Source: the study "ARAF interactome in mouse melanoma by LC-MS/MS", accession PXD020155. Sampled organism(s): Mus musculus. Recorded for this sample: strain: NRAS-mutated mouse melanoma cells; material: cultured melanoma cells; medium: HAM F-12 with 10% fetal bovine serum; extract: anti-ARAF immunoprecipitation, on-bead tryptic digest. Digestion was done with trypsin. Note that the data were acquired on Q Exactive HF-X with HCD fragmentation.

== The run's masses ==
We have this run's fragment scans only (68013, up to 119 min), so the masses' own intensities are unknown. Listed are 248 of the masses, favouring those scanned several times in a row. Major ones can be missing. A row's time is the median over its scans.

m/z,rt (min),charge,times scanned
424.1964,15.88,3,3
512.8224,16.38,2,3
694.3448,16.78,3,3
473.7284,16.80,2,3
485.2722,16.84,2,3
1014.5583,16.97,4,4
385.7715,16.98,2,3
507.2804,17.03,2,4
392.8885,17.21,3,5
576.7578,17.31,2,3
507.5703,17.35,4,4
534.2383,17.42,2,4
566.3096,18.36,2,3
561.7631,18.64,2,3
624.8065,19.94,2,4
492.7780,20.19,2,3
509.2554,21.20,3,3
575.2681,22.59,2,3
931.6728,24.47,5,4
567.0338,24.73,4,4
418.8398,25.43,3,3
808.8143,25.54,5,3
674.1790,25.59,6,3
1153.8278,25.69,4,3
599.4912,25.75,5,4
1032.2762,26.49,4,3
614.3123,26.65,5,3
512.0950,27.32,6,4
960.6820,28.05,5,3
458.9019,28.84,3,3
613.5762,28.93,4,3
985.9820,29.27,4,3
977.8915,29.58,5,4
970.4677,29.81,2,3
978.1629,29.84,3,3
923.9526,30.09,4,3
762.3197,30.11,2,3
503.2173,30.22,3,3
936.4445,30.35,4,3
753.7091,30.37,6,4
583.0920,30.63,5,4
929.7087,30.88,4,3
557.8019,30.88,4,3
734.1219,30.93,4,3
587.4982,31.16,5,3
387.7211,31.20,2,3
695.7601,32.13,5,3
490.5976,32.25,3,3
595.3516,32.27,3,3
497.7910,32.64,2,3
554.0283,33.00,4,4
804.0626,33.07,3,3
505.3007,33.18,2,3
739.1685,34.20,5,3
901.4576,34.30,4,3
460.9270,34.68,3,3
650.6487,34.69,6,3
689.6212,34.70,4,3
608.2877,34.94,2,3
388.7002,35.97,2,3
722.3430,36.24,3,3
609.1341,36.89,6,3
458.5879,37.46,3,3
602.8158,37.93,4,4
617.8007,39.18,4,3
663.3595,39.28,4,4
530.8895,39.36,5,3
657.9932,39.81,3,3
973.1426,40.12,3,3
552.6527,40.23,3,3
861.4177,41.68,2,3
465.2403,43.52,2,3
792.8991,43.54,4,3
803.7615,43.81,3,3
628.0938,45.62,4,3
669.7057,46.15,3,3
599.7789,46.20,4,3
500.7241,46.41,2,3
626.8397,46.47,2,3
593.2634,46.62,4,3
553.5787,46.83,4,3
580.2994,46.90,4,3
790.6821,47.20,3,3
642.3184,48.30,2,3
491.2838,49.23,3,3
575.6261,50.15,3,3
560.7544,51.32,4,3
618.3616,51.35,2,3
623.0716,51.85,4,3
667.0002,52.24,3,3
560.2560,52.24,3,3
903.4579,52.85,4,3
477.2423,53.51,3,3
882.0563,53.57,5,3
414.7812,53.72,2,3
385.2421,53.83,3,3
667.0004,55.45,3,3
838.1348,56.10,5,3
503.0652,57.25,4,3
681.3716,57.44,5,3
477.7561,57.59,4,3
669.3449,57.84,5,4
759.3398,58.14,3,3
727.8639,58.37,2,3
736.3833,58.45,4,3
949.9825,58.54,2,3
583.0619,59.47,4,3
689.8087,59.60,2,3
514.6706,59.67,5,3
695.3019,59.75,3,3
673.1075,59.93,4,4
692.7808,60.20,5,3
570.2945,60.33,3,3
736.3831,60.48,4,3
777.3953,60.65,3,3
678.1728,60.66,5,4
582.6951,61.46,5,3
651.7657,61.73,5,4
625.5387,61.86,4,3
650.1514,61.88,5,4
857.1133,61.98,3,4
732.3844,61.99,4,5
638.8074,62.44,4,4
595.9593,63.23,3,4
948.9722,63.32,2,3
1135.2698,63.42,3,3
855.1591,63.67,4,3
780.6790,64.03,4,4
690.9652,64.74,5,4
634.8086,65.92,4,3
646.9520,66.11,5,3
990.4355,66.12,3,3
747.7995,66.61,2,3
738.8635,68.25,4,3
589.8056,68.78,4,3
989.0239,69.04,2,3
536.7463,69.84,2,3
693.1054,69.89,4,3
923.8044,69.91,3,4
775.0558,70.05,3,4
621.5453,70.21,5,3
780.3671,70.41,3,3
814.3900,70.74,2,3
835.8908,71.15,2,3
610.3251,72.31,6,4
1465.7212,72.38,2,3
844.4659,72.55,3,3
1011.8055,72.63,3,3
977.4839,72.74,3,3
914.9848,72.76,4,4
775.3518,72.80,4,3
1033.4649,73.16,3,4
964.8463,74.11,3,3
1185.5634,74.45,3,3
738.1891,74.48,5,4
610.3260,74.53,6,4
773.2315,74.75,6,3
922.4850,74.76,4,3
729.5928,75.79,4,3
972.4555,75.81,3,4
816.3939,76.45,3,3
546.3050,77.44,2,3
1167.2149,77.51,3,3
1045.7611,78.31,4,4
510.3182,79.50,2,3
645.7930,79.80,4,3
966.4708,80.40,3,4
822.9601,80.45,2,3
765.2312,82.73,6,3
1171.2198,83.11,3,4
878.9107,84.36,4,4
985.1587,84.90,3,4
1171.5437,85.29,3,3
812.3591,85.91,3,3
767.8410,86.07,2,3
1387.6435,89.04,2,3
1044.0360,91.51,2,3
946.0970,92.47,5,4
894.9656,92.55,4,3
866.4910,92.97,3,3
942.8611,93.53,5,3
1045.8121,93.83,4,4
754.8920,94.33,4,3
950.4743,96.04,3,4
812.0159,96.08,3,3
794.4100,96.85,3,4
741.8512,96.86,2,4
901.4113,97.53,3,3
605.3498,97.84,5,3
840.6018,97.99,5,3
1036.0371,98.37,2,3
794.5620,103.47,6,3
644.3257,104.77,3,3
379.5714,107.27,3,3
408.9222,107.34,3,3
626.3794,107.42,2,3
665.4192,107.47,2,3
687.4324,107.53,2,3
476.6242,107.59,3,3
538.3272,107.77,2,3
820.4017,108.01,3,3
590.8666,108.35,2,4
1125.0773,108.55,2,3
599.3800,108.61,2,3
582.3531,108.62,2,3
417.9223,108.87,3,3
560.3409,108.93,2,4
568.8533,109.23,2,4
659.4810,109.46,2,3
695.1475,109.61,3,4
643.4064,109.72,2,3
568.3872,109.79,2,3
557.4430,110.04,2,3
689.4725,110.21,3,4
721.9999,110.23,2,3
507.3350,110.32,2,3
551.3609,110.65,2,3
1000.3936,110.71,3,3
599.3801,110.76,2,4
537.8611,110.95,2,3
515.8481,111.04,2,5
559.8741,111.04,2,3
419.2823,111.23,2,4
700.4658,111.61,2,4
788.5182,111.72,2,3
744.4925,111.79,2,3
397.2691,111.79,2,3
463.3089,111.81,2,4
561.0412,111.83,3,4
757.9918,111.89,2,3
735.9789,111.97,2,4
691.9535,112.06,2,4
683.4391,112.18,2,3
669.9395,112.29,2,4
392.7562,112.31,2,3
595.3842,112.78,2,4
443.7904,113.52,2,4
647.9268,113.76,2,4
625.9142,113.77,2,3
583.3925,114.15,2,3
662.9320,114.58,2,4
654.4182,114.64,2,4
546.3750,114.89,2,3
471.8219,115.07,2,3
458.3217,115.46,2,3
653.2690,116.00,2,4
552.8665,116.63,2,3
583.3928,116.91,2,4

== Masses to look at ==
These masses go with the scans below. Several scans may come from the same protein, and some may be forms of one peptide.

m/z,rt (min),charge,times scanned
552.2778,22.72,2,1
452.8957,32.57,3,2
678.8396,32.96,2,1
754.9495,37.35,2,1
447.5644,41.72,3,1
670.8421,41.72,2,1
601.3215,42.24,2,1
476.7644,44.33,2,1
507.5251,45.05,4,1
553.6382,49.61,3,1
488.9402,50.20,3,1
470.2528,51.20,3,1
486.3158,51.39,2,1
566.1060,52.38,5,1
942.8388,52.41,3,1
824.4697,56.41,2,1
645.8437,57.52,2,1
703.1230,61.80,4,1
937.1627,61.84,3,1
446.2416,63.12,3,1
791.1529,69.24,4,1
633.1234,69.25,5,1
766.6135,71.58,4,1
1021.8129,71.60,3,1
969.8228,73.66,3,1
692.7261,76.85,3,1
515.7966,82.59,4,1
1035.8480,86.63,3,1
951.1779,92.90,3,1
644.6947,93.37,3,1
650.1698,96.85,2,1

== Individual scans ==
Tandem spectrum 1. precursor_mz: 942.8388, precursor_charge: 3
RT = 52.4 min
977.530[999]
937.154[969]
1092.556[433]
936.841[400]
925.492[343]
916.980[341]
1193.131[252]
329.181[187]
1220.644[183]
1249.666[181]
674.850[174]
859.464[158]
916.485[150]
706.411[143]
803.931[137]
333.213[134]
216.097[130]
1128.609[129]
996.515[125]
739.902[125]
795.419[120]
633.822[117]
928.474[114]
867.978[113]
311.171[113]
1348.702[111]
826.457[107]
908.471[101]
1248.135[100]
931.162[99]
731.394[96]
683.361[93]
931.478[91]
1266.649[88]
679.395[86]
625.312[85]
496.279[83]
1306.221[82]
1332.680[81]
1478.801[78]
Suggested sequence: QSLIESSHRVEVLQKDPSSPLYSVK, probability 98%
Protein: ATP-dependent RNA helicase DDX25 (Ddx25, Q9QY15)
Identified fragments:
977.530 y9
937.154 precursor-NH3^3
1092.556 y10
936.841 precursor-H2O^3
925.492 b16^2
916.980 b16-NH3^2
1193.131 y21^2
329.181 b3
1220.644 y11
1249.666 y22^2
674.850 y12^2
859.464 b15-NH3^2
916.485 b16-H2O^2
706.411 y6
803.931 b14^2
333.213 y3
216.097 b2
1128.609 y20^2
739.902 b13^2
795.419 b14-NH3^2
633.822 b11^2
867.978 b15^2
311.171 b3-H2O
1348.702 y12
731.394 y13^2
683.361 b12^2
1266.649 b11
625.312 b11-NH3^2
496.279 y4
1306.221 y23^2
1478.801 b13

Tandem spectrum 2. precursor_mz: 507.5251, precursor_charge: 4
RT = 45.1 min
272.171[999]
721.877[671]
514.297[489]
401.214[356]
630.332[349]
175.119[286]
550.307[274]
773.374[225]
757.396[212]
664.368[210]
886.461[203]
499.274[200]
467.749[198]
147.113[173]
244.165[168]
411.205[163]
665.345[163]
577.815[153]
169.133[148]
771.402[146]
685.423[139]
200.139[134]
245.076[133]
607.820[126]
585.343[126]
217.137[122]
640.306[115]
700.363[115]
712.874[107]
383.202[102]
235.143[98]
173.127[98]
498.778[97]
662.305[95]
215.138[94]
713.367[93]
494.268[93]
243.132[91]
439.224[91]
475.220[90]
Suggested sequence: IGAHSHIRGLGLDDALEPR, probability 90%
Protein: RuvB-like 2 (Ruvbl2, Q9WTM5)
Identified fragments:
272.171 y2
721.877 b14^2
514.297 y4
401.214 y3
175.119 y1
550.307 b11^2
757.396 b15^2
664.368 b13^2
700.363 y6
712.874 b14-H2O^2
383.202 y3-H2O
215.138 int(LE-CO)
713.367 b14-NH3^2
243.132 int(LE)

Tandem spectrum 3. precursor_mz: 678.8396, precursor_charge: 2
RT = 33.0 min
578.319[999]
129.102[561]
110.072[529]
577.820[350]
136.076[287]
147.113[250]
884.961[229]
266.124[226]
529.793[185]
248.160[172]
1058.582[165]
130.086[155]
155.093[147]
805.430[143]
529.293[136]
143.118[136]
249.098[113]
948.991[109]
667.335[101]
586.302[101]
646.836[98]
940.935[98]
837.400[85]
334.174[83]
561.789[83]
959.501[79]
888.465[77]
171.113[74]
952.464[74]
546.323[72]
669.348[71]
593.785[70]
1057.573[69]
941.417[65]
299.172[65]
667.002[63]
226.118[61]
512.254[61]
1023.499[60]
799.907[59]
Suggested sequence: GIYAM(+15.99)GFNRPSK, probability 90%
Protein: ATP-dependent RNA helicase DDX25 (Ddx25, Q9QY15)
Identified fragments:
129.102 y1-H2O
136.076 imm Y
147.113 y1
130.086 y1-NH3
805.430 y7
143.118 a2
646.836 precursor-CH4SO^2
334.174 b3
561.789 y10-CH4SO^2
959.501 y9-CH4SO
888.465 y8-CH4SO
171.113 b2
952.464 y8
593.785 y10^2
512.254 y9^2
1023.499 y9

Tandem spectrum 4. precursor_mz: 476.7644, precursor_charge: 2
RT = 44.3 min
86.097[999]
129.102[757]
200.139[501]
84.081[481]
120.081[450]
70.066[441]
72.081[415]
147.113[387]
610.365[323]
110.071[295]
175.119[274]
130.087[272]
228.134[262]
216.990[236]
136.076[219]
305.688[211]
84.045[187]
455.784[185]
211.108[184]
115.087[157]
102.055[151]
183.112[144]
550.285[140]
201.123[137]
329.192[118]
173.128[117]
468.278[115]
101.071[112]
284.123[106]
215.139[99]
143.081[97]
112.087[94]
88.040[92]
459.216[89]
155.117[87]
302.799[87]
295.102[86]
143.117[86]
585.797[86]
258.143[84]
Suggested sequence: NLDPALPGR, probability 95%
Protein: Mortality factor 4-like protein 2 (Morf4l2, Q9R0Q4)
Identified fragments:
86.097 imm L/I
200.139 a2
70.066 imm P
610.365 y6
175.119 y1
228.134 b2
305.688 y6^2
211.108 b2-NH3
329.192 y3
284.123 int(DPA)
112.087 imm R-NH3
88.040 imm D

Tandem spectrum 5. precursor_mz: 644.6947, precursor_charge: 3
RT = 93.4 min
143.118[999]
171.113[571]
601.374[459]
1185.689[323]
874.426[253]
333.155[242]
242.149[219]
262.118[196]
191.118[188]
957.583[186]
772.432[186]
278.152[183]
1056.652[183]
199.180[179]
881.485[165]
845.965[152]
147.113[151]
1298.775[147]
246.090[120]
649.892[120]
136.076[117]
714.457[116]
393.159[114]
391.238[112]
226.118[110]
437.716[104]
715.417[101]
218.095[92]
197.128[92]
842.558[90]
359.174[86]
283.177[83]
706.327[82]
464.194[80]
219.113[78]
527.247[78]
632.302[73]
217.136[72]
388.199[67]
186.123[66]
Suggested sequence: GLAFNMIEVDKLPLLMK, probability 99%
Protein: ATP-dependent RNA helicase DDX25 (Ddx25, Q9QY15)
Identified fragments:
143.118 a2
171.113 b2
601.374 y5
1185.689 y10
333.155 int(AFN)
242.149 b3
262.118 int(FN)
191.118 int(AF-CO)
957.583 y8
772.432 y13^2
278.152 y2
1056.652 y9
881.485 y15^2
845.965 y14^2
147.113 y1
1298.775 y11
246.090 int(NM)
649.892 y11^2
714.457 y6
393.159 int(FNM)
391.238 y3
715.417 y12^2
218.095 int(NM-CO)
842.558 y7
359.174 int(NMI)
464.194 int(AFNM)
219.113 int(AF)

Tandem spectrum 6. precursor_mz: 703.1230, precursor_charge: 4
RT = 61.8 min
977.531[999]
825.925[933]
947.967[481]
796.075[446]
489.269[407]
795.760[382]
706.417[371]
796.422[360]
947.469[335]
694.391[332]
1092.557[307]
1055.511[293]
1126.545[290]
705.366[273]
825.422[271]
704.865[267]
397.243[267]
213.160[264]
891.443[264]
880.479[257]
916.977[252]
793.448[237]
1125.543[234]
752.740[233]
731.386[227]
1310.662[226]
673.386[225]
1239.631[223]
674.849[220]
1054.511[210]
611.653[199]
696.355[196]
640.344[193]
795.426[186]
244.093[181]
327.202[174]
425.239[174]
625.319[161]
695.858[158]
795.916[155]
Relative to scan 1, the neutral mass is about 17.03 Da lighter. The peaks in common include that scan's y6, y9 and y10. Shifted by that mass, divided by the ion's charge: scan 1's b11^2 to 625.319, b12^2 to 674.849, b13^2 to 731.386, b14^2 to 795.426, b16^2 to 916.977.
Suggested sequence: (-17.03)-QSLIESSHRVEVLQKDPSSPLYSVK, probability 90%
Protein: ATP-dependent RNA helicase DDX25 (Ddx25, Q9QY15)
Identified fragments:
977.531 y9
489.269 y9^2
795.760 y21^3
706.417 y6
1092.557 y10
397.243 a4
880.479 y8
916.977 b16^2
793.448 y7
752.740 y20^3
731.386 b13^2
674.849 b12^2
611.653 b16^3
795.426 b14^2
425.239 b4
625.319 b11^2

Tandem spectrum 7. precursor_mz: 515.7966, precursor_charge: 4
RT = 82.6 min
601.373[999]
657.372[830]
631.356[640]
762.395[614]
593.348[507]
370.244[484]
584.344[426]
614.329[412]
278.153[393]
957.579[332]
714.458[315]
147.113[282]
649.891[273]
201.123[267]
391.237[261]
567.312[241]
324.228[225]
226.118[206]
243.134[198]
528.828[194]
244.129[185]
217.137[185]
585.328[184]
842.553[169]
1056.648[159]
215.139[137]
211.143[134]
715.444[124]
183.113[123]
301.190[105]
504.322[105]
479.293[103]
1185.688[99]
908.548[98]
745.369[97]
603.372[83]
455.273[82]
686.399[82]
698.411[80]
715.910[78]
Compared with scan 5, this peptide measures about 128.10 Da heavier. The peaks in common include scan 5's y3, y5, y6, y7, y8, y9, y10 and y11^2. Moved by the same mass: scan 5's b3 to 370.244 (b4 here).
Suggested sequence: KGLAFNMIEVDKLPLLMK, probability 99%
Protein: ATP-dependent RNA helicase DDX25 (Ddx25, Q9QY15)
Identified fragments:
601.373 y5
631.356 b6
762.395 b7
593.348 y10^2
370.244 b4
584.344 y5-NH3
614.329 b6-NH3
278.153 y2
957.579 y8
714.458 y6
147.113 y1
649.891 y11^2
391.237 y3
324.228 int(LPL)
243.134 int(IE)
528.828 y9^2
244.129 int(DK)
842.553 y7
1056.648 y9
215.139 int(IE-CO)
211.143 int(LP)
301.190 y5^2
504.322 y4
479.293 y8^2
1185.688 y10
745.369 b7-NH3

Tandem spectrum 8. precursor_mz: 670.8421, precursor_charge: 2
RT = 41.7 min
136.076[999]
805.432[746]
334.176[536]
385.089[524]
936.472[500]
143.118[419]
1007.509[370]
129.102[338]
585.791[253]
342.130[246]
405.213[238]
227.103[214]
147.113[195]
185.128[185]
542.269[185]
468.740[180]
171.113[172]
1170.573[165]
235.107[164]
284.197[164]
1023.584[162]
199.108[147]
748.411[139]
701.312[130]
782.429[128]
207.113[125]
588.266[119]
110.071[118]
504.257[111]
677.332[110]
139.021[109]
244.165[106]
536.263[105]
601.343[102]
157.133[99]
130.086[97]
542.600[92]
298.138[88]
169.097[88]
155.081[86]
Compared with scan 3, the neutral mass is about 16.00 Da lighter. The peaks in common include scan 3's b2, b3, y1 and y7. Moved by the same mass, divided by the ion's charge: scan 3's y8 to 936.472, y9 to 1007.509, y9^2 to 504.257, y10^2 to 585.791.
Suggested sequence: GIYAMGFNRPSK, probability 99%
Protein: ATP-dependent RNA helicase DDX25 (Ddx25, Q9QY15)
Identified fragments:
136.076 imm Y
805.432 y7
334.176 b3
936.472 y8
143.118 a2
1007.509 y9
129.102 y1-H2O
585.791 y10^2
405.213 b4
147.113 y1
468.740 y8^2
171.113 b2
1170.573 y10
235.107 int(YA)
748.411 y6
207.113 int(YA-CO)
504.257 y9^2
601.343 y5
130.086 y1-NH3

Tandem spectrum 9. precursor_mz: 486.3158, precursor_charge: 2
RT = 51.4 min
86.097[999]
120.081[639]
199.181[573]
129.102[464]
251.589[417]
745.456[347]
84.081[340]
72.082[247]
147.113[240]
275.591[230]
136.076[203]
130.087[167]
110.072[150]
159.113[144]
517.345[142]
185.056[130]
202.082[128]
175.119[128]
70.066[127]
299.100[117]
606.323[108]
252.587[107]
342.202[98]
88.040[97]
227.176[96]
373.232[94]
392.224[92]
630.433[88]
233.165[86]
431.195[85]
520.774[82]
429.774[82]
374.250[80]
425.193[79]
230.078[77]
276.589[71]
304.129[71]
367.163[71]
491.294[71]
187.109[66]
Suggested sequence: LIDLTKIR, probability 99%
Protein: ATP-dependent RNA helicase DDX25 (Ddx25, Q9QY15)
Identified fragments:
86.097 imm L/I
199.181 a2
745.456 y6
84.081 imm K-NH3
517.345 y4
175.119 y1
342.202 b3
88.040 imm D
227.176 b2
373.232 y6^2
630.433 y5
429.774 y7^2

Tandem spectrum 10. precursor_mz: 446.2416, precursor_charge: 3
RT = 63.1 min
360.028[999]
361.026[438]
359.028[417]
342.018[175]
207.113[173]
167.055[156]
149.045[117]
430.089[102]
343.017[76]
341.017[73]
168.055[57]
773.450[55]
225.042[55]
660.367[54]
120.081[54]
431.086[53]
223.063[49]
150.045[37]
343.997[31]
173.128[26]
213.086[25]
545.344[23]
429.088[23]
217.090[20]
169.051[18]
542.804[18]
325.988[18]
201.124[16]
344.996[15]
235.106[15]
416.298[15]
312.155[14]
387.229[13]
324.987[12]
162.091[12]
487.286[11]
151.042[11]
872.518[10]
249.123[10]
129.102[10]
Suggested sequence: SFETVLDEIRK, probability 90%
Protein: Proline and serine-rich protein 1 (Proser1, Q5PRE5)
Identified fragments:
207.113 a2
773.450 y6
660.367 y5
120.081 imm F
545.344 y4
542.804 y9-H2O^2
235.106 b2
416.298 y3
387.229 y6^2
487.286 y8^2
872.518 y7
129.102 y1-H2O

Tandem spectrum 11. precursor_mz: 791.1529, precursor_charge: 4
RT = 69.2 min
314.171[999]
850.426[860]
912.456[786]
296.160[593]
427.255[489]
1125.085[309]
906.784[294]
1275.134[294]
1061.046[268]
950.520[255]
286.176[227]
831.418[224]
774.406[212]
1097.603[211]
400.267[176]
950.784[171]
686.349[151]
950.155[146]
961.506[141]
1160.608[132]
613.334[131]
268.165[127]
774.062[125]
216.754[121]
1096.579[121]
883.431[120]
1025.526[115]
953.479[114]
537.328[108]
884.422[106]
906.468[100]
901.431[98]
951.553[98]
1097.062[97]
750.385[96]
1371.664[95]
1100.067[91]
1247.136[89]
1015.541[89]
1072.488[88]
Suggested sequence: (+42.01)-ASLLWGGDAGAAESERLNSHFSNLVHPRK, probability 90%
Protein: ATP-dependent RNA helicase DDX25 (Ddx25, Q9QY15)
Identified fragments:
314.171 b3
850.426 y24^3
912.456 y25^3
296.160 b3-H2O
427.255 b4
1125.085 y20^2
1275.134 y24^2
1061.046 y18^2
286.176 a3
831.418 y23^3
1097.603 y9
400.267 y3
950.155 y26^3
1160.608 y21^2
613.334 b5
774.062 y21^3
1096.579 y19^2
1025.526 y17^2
537.328 y4
750.385 y20^3

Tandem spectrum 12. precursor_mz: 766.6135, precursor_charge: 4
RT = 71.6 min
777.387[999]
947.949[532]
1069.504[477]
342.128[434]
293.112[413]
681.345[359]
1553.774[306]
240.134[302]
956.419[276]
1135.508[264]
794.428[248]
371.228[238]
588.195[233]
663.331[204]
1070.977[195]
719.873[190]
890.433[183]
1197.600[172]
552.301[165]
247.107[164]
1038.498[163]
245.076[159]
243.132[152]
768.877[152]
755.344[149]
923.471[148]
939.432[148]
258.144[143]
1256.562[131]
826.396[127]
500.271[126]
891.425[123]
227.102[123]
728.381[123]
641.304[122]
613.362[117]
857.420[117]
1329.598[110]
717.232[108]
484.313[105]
Suggested sequence: IQDHFNSNIKQLDPEDMDEIEKIEY, probability 99%
Protein: ATP-dependent RNA helicase DDX25 (Ddx25, Q9QY15)
Identified fragments:
777.387 b13^2
947.949 b16^2
1069.504 b9
342.128 int(DPE)
293.112 y2-H2O
681.345 y5
1553.774 b13
240.134 int(EK-H2O)
956.419 b8
1135.508 b19^2
794.428 y6
371.228 int(IEK)
588.195 int(PEDMD)
663.331 b11^2
1070.977 b18^2
719.873 b12^2
890.433 b15^2
1197.600 b10
552.301 y4
1038.498 y8
245.076 int(ED)
243.132 int(EI)
768.877 b13-NH3^2
755.344 b6
923.471 y7
939.432 b16-NH3^2
258.144 int(EK)
1256.562 b21^2
500.271 int(EIEK)
227.102 int(PE)
641.304 b5
484.313 int(IEKI)

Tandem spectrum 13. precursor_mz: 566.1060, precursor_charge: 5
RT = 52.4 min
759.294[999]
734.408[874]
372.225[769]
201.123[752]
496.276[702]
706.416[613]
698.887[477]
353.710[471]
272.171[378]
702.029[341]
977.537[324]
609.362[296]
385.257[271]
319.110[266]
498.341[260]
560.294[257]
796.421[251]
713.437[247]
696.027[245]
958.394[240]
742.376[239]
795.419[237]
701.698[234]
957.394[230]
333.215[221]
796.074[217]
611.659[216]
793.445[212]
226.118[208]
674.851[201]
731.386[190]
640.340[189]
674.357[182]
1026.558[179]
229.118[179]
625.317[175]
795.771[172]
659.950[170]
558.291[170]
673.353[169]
The same neutral mass as scan 1, at another charge and at about the same time. Recurring here: that scan's y3, y4, y6, y9 and y12^2.
Suggested sequence: QSLIESSHRVEVLQKDPSSPLYSVK, probability 90%
Protein: ATP-dependent RNA helicase DDX25 (Ddx25, Q9QY15)
Identified fragments:
496.276 y4
706.416 y6
353.710 y6^2
977.537 y9
609.362 y5
560.294 b10-H2O^2
795.419 b14-NH3^2
333.215 y3
793.445 y7
674.851 y12^2
731.386 b13-NH3^2
640.340 b6-H2O
674.357 b12-H2O^2
625.317 b11-NH3^2

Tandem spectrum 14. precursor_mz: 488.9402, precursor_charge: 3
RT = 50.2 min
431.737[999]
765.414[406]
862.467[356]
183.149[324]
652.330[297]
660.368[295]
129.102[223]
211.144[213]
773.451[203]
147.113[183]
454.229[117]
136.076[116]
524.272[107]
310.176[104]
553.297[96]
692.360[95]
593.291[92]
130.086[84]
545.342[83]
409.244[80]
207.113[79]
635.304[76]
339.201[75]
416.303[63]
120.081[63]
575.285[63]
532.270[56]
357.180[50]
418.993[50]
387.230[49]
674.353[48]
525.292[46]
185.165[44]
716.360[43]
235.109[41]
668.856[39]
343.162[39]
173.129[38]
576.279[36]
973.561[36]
Compared with scan 10, the neutral mass is about 128.10 Da heavier. Shared peaks include that scan's y3, y4, y5, y6 and y6^2.
Suggested sequence: KSFETVLDEIRK, probability 99%
Protein: Proline and serine-rich protein 1 (Proser1, Q5PRE5)
Identified fragments:
660.368 y5
129.102 y1-H2O
773.451 y6
147.113 y1
692.360 b6
593.291 b5
130.086 y1-NH3
545.342 y4
416.303 y3
120.081 imm F
575.285 b5-H2O
387.230 y6^2
674.353 b6-H2O
668.856 y11^2
973.561 y8

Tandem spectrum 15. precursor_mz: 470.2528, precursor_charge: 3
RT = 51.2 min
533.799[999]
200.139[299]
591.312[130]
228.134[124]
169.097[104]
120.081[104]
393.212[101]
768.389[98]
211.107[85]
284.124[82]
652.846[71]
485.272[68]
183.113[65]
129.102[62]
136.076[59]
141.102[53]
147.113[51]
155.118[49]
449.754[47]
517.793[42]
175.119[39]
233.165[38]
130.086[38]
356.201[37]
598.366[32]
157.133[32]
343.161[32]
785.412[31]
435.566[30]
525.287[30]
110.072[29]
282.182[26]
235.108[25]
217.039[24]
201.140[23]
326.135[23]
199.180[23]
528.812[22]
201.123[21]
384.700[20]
Relative to scan 4, this peptide measures about 456.22 Da heavier. Shared peaks include scan 4's b2 and y1. Shifted by that mass, divided by the ion's charge: scan 4's y3 to 785.412 (y7 here), y6^2 to 533.799 (y10^2 here).
Suggested sequence: NLDPALPGRWGGR, probability 99%
Protein: Mortality factor 4-like protein 2 (Morf4l2, Q9R0Q4)
Identified fragments:
533.799 y10^2
200.139 a2
591.312 y11^2
228.134 b2
169.097 int(PA)
393.212 y7^2
768.389 y7-NH3
211.107 b2-NH3
284.124 int(DPA)
485.272 y9^2
141.102 int(PA-CO)
449.754 y8^2
175.119 y1
356.201 y10^3
343.161 b3
785.412 y7
525.287 y10-NH3^2
282.182 int(PAL)
326.135 b3-NH3
384.700 y7-NH3^2

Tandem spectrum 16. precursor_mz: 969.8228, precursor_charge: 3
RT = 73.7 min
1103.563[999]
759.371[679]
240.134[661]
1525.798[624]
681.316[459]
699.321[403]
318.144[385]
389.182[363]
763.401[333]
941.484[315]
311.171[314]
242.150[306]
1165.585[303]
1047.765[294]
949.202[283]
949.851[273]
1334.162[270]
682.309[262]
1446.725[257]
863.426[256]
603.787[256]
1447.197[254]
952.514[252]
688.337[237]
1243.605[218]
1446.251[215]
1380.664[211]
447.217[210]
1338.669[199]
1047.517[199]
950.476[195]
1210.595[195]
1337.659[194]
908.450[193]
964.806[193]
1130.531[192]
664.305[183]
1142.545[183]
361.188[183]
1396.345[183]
Suggested sequence: IQEM(+15.99)ALPMMLAHPPQNLIAQSQSGTGK, probability 60%
Protein: ATP-dependent RNA helicase DDX25 (Ddx25, Q9QY15), if the peptide is right
Identified fragments:
1103.563 y21^2
1525.798 y15
763.401 y15^2
242.150 b2
863.426 y9

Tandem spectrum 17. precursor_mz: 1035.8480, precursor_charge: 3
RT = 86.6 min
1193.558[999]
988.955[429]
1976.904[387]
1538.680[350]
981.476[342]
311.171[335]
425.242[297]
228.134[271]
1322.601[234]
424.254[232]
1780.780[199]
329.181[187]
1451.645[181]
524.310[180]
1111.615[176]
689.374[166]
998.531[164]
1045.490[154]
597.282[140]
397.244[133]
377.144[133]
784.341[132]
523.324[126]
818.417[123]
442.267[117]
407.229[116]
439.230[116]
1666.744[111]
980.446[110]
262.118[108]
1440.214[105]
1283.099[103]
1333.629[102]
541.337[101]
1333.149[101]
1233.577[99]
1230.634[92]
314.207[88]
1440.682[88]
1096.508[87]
Suggested sequence: QVTIVVNFDLPVNQSEEPDYETYLHR, probability 99%
Protein: ATP-dependent RNA helicase DDX25 (Ddx25, Q9QY15)
Identified fragments:
1193.558 y9
988.955 y16^2
1976.904 y16
1538.680 y12
981.476 y7
311.171 b3-H2O
425.242 b4-NH3
228.134 b2
1322.601 y10
424.254 b4-H2O
1780.780 y14
329.181 b3
1451.645 y11
524.310 b5-NH3
1111.615 b10-H2O
689.374 y5
998.531 b9-H2O
1045.490 y17^2
597.282 y9^2
377.144 int(NFD)
523.324 b5-H2O
818.417 y6
442.267 b4
439.230 int(PVNQ)
1666.744 y13
980.446 y16-NH3^2
262.118 int(NF)
1283.099 y21^2
541.337 b5
1233.577 y20^2
314.207 int(VTI)
1096.508 y8

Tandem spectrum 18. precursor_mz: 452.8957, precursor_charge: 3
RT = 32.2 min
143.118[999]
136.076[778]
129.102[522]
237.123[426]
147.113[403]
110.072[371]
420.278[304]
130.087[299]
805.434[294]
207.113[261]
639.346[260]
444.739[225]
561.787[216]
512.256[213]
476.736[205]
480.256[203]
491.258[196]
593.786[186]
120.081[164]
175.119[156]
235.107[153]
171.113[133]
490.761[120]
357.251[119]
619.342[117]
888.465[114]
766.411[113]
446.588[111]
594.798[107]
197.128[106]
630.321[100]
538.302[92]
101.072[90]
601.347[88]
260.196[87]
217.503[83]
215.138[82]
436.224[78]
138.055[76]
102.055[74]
Same neutral mass as scan 3, in a different charge state. Shared peaks include scan 3's b2, y1, y7, y9^2 and y10^2.
Suggested sequence: GIYAM(+15.99)GFNRPSK, probability 99%
Protein: ATP-dependent RNA helicase DDX25 (Ddx25, Q9QY15)
Identified fragments:
143.118 a2
136.076 imm Y
129.102 y1-H2O
147.113 y1
130.087 y1-NH3
805.434 y7
207.113 int(YA-CO)
444.739 y8-CH4SO^2
561.787 y10-CH4SO^2
512.256 y9^2
476.736 y8^2
480.256 y9-CH4SO^2
593.786 y10^2
120.081 imm F
235.107 int(YA)
171.113 b2
888.465 y8-CH4SO
601.347 y5

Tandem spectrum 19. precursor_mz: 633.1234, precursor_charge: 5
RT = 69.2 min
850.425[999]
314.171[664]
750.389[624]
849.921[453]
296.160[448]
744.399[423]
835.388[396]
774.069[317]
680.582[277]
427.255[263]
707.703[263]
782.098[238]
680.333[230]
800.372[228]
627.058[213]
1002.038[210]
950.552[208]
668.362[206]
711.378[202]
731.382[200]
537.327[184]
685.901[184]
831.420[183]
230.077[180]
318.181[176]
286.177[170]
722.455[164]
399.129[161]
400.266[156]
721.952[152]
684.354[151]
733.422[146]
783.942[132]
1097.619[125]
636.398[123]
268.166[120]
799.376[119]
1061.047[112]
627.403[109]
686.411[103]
Same neutral mass as scan 11, at another charge and at about the same time. The peaks in common include scan 11's y3, y4, y9, y18^2, y20^3, y21^3, y23^3 and y24^3.
Suggested sequence: (+42.01)-ASLLWGGDAGAAESERLNSHFSNLVHPRK, probability 90%
Protein: ATP-dependent RNA helicase DDX25 (Ddx25, Q9QY15)
Identified fragments:
850.425 y24^3
314.171 b3
750.389 y20^3
296.160 b3-H2O
774.069 y21^3
427.255 b4
707.703 y18^3
950.552 y8
731.382 y19^3
537.327 y4
831.420 y23^3
230.077 int(GGD)
286.177 a3
400.266 y3
1097.619 y9
636.398 y5
1061.047 y18^2

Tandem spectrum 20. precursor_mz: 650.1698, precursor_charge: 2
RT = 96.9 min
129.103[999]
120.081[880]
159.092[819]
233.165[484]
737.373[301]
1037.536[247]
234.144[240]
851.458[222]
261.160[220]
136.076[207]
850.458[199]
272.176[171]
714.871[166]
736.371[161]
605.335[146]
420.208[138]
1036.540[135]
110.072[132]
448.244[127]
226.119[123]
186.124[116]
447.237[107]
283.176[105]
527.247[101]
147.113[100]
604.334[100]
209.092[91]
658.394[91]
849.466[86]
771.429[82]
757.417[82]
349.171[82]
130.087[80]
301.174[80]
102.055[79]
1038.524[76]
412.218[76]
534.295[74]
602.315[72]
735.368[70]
Suggested sequence: unassigned

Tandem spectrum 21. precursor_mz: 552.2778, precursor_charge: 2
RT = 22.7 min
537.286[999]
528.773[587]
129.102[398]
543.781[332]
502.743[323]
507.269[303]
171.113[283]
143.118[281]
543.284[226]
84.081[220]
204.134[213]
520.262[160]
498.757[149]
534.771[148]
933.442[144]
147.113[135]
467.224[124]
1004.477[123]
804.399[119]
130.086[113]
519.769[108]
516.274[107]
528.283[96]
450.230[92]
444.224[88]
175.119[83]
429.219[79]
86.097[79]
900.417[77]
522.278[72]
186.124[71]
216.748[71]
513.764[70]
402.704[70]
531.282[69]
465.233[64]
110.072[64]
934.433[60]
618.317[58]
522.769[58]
Suggested sequence: VAEWREEGK, probability 99%
Protein: RuvB-like 2 (Ruvbl2, Q9WTM5)
Identified fragments:
129.102 y1-H2O
502.743 y8^2
171.113 b2
143.118 a2
84.081 imm K-NH3
204.134 y2
933.442 y7
147.113 y1
467.224 y7^2
1004.477 y8
804.399 y6
130.086 y1-NH3
900.417 b7
186.124 y2-H2O
402.704 y6^2
618.317 y5

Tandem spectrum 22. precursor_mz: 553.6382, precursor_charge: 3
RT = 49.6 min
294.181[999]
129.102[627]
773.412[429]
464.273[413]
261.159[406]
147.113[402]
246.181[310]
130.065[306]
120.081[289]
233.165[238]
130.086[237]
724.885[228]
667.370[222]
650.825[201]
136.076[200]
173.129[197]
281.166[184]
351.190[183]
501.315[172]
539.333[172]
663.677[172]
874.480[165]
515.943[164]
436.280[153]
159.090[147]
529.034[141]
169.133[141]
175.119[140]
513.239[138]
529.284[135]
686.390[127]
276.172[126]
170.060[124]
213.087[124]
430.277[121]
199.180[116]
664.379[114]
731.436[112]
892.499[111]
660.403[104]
Suggested sequence: not identified

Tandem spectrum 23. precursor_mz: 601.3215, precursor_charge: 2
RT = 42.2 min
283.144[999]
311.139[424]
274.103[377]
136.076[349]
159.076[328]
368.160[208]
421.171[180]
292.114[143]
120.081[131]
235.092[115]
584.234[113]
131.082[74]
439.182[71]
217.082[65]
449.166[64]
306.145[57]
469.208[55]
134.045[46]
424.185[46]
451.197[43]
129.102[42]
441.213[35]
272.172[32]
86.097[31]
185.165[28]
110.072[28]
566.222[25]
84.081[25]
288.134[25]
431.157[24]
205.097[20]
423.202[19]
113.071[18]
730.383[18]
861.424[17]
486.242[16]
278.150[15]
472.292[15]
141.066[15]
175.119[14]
Suggested sequence: IVQMSGNSLPR, probability 90%
Protein: SAFB-like transcription modulator (Sltm, Q8CH25)
Identified fragments:
272.172 y2
86.097 imm L/I
185.165 a2
730.383 y7
861.424 y8
486.242 y9-H2O^2
472.292 y4
175.119 y1

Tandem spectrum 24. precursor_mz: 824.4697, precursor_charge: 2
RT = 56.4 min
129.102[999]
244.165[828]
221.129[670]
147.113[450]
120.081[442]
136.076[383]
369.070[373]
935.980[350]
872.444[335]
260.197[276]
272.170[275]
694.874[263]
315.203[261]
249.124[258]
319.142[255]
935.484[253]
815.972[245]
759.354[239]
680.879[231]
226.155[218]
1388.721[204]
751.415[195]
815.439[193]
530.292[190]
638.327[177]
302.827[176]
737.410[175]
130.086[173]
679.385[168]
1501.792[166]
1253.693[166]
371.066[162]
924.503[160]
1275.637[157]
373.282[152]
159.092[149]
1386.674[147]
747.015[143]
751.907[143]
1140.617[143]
Suggested sequence: TFEELRLKEELLK, probability 90%
Protein: ATP-dependent RNA helicase DDX25 (Ddx25, Q9QY15)
Identified fragments:
129.102 y1-H2O
221.129 a2
147.113 y1
120.081 imm F
872.444 b7-NH3
260.197 y2
694.874 b11^2
249.124 b2
815.972 precursor-NH3^2
759.354 b6-NH3
1388.721 b11
751.415 b12^2
638.327 b10^2
130.086 y1-NH3
1275.637 b10
373.282 y3

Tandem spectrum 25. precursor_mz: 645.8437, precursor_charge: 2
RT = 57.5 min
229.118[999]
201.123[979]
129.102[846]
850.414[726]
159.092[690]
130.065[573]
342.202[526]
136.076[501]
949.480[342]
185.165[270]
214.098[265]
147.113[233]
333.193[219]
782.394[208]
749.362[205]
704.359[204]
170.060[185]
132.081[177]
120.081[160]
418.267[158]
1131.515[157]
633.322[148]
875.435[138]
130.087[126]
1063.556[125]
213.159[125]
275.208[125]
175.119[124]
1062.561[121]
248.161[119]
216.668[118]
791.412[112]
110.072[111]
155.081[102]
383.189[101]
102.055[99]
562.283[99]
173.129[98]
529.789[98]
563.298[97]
Suggested sequence: DILVTSEDGITK, probability 99%
Protein: Enoyl-CoA delta isomerase 2 (Eci2, Q9WUR2) (or a close relative)
Identified fragments:
229.118 b2
201.123 a2
129.102 y1-H2O
850.414 y8
342.202 b3
949.480 y9
185.165 int(LV-CO)
147.113 y1
749.362 y7
418.267 y4
130.087 y1-NH3
1063.556 y10 13C
213.159 int(LV)
1062.561 y10
248.161 y2
102.055 imm E

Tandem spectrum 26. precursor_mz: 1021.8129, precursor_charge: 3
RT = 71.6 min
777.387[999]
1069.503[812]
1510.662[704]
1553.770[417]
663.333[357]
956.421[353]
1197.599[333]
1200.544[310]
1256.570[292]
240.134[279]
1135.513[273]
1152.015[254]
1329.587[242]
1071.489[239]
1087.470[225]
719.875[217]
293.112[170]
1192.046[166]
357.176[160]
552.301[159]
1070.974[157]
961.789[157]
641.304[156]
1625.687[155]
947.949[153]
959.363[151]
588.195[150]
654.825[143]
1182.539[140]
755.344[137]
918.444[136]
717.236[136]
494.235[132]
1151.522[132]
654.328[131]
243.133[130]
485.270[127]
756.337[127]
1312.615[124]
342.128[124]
Same neutral mass as scan 12, at another charge and at about the same time. Shared peaks include scan 12's b12^2, b13, b13^2, b16^2, b18^2, b19^2, b21^2 and y4.
Suggested sequence: IQDHFNSNIKQLDPEDMDEIEKIEY, probability 99%
Protein: ATP-dependent RNA helicase DDX25 (Ddx25, Q9QY15)
Identified fragments:
777.387 b13^2
1069.503 b9
1510.662 y12
1553.770 b13
663.333 b11^2
956.421 b8
1197.599 b10
1256.570 b21^2
1135.513 b19^2
719.875 b12^2
293.112 y2-H2O
1192.046 b20^2
357.176 b3
552.301 y4
1070.974 b18^2
641.304 b5
1625.687 y13
947.949 b16^2
588.195 int(PEDMD)
654.825 b11-NH3^2
755.344 b6
717.236 int(PEDMDE)
494.235 b4
1151.522 y9-H2O
654.328 b11-H2O^2
243.133 int(EI)
485.270 int(KQLD)
342.128 int(DPE)

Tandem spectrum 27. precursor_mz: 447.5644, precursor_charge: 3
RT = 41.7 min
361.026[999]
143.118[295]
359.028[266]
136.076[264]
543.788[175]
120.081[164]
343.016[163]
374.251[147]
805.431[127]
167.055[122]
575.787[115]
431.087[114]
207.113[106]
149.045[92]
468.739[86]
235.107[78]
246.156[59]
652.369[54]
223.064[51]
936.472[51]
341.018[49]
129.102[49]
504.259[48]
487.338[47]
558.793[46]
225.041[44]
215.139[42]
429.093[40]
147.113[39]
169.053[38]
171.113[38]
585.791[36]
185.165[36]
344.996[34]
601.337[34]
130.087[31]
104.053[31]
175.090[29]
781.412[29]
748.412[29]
Same neutral mass as scan 8, in a different charge state and at about the same time. Recurring here: that scan's y1, y5, y6, y7, y8, y8^2, y9^2 and y10^2.
Suggested sequence: GIYAMGFNRPSK, probability 99%
Protein: ATP-dependent RNA helicase DDX25 (Ddx25, Q9QY15)
Identified fragments:
143.118 a2
136.076 imm Y
120.081 imm F
805.431 y7
468.739 y8^2
936.472 y8
129.102 y1-H2O
504.259 y9^2
147.113 y1
171.113 b2
585.791 y10^2
601.337 y5
130.087 y1-NH3
104.053 imm M
748.412 y6

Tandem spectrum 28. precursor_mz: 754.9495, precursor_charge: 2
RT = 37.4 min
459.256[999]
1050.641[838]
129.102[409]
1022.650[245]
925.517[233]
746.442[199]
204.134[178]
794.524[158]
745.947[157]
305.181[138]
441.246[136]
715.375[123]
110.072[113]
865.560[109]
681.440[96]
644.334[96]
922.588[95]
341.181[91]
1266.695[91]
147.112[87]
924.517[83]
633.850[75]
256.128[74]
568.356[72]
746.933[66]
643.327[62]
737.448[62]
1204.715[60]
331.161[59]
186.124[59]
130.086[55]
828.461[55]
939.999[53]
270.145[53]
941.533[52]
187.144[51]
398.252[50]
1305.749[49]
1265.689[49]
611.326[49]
Suggested sequence: IAGRAVLIAGQPGTGK, probability 99%
Protein: RuvB-like 2 (Ruvbl2, Q9WTM5)
Identified fragments:
459.256 y5
1050.641 b11
129.102 y1-H2O
1022.650 a11
746.442 precursor-NH3^2
204.134 y2
794.524 b8
745.947 precursor-H2O^2
305.181 y3
441.246 y5-H2O
715.375 y8
865.560 b9
681.440 b7
644.334 y7
922.588 b10
147.112 y1
924.517 y10-NH3
256.128 int(PGT)
568.356 b6
1204.715 b13
186.124 y2-H2O
130.086 y1-NH3
828.461 y9
941.533 y10
398.252 b4
1305.749 b14

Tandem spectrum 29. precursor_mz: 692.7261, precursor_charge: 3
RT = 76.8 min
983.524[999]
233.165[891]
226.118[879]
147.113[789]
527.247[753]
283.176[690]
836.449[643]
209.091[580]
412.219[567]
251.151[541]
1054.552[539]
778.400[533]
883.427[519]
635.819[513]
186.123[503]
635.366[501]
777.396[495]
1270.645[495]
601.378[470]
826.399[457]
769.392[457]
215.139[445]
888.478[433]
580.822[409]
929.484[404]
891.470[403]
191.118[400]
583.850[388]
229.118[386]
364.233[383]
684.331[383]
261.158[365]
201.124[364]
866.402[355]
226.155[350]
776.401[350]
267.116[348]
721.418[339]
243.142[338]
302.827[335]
Relative to scan 7, the neutral mass is about 16.00 Da heavier. Recurring here: scan 7's y1 and y5. Moved by the same mass: scan 7's b7 to 778.400.
Suggested sequence: KGLAFNM(+15.99)IEVDKLPLLMK, probability 90%
Protein: ATP-dependent RNA helicase DDX25 (Ddx25, Q9QY15)
Identified fragments:
147.113 y1
778.400 b7
186.123 b2
601.378 y5
891.470 b8

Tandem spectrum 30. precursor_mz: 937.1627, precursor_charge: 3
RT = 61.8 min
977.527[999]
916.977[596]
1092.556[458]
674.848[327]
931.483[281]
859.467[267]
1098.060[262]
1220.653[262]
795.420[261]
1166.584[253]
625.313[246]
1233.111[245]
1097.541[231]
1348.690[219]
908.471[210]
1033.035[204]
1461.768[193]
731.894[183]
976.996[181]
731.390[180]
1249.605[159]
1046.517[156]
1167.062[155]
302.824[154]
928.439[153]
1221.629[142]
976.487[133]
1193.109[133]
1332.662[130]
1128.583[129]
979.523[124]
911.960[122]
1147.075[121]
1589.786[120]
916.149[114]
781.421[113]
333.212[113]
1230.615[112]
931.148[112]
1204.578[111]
The same neutral mass as scan 6, at another charge and at about the same time. The peaks in common include scan 6's b11^2, b12^2, b13^2, b14^2, b16^2, y9 and y10.
Suggested sequence: (-17.03)-QSLIESSHRVEVLQKDPSSPLYSVK, probability 90%
Protein: ATP-dependent RNA helicase DDX25 (Ddx25, Q9QY15)
Identified fragments:
977.527 y9
916.977 b16^2
1092.556 y10
674.848 b12^2
931.483 precursor-NH3^3
859.467 b15^2
1220.653 y11
795.420 b14^2
625.313 b11^2
1348.690 b12
908.471 b16-NH3^2
1461.768 b13
731.894 b13^2 13C
731.390 b13^2
1249.605 b11
1221.629 a11
1193.109 y21^2
1128.583 y20^2
333.212 y3
1230.615 b22-NH3^2
931.148 precursor-H2O^3

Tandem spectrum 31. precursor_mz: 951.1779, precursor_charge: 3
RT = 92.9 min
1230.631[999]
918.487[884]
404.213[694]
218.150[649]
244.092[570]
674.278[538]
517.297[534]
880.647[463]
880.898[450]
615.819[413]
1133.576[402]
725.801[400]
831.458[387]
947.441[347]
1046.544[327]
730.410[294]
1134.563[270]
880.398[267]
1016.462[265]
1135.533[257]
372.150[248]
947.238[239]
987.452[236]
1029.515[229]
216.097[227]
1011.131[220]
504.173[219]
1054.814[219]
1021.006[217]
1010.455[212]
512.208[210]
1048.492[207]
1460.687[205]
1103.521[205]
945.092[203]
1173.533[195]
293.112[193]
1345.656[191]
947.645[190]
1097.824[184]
Suggested sequence: no peptide assigned

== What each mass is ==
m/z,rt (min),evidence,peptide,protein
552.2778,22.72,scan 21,VAEWREEGK,Ruvbl2
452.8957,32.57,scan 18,GIYAM(+15.99)GFNRPSK,Ddx25
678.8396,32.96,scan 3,GIYAM(+15.99)GFNRPSK,Ddx25
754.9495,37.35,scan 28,IAGRAVLIAGQPGTGK,Ruvbl2
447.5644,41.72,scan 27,GIYAMGFNRPSK,Ddx25
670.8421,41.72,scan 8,GIYAMGFNRPSK,Ddx25
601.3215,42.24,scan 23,IVQMSGNSLPR,Sltm
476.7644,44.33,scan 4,NLDPALPGR,Morf4l2
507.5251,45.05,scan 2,IGAHSHIRGLGLDDALEPR,Ruvbl2
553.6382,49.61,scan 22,unlabelled,-
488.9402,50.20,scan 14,KSFETVLDEIRK,Proser1
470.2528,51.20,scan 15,NLDPALPGRWGGR,Morf4l2
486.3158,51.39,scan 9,LIDLTKIR,Ddx25
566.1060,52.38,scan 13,QSLIESSHRVEVLQKDPSSPLYSVK,Ddx25
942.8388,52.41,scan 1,QSLIESSHRVEVLQKDPSSPLYSVK,Ddx25
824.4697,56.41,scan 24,TFEELRLKEELLK,Ddx25
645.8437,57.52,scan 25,DILVTSEDGITK,Eci2 (or a close relative)
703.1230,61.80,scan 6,(-17.03)-QSLIESSHRVEVLQKDPSSPLYSVK,Ddx25
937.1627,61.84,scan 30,(-17.03)-QSLIESSHRVEVLQKDPSSPLYSVK,Ddx25
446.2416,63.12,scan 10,SFETVLDEIRK,Proser1
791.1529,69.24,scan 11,(+42.01)-ASLLWGGDAGAAESERLNSHFSNLVHPRK,Ddx25
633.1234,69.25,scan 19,(+42.01)-ASLLWGGDAGAAESERLNSHFSNLVHPRK,Ddx25
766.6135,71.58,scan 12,IQDHFNSNIKQLDPEDMDEIEKIEY,Ddx25
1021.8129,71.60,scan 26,IQDHFNSNIKQLDPEDMDEIEKIEY,Ddx25
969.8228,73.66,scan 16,IQEM(+15.99)ALPMMLAHPPQNLIAQSQSGTGK (uncertain),"Ddx25, if the peptide is right"
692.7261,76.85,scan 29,KGLAFNM(+15.99)IEVDKLPLLMK,Ddx25
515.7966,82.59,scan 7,KGLAFNMIEVDKLPLLMK,Ddx25
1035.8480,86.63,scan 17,QVTIVVNFDLPVNQSEEPDYETYLHR,Ddx25
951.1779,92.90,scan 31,unlabelled,-
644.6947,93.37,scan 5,GLAFNMIEVDKLPLLMK,Ddx25
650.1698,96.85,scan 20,unlabelled,-

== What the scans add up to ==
- Scans 1, 3, 5, 6, 7, 8, 9, 11, 12, 13, 17, 18, 19, 24, 26, 27, 29 and 30: 9 peptides of ATP-dependent RNA helicase DDX25 (Ddx25, Q9QY15). These scans cover residues 2-30, 74-123, 236-243, 407-432 and 442-484 of its 484 residues. Scan 16 may belong here too.
- Scans 2, 21 and 28: 3 peptides of RuvB-like 2 (Ruvbl2, Q9WTM5). These scans cover residues 22-40, 68-83 and 280-288 of its 463 residues.
- Scans 4 and 15: 2 peptides of Mortality factor 4-like protein 2 (Morf4l2, Q9R0Q4). These scans cover residues 50-62 of its 288 residues.
- Scans 10 and 14: 2 peptides of Proline and serine-rich protein 1 (Proser1, Q5PRE5). These scans cover residues 4-15 of its 913 residues.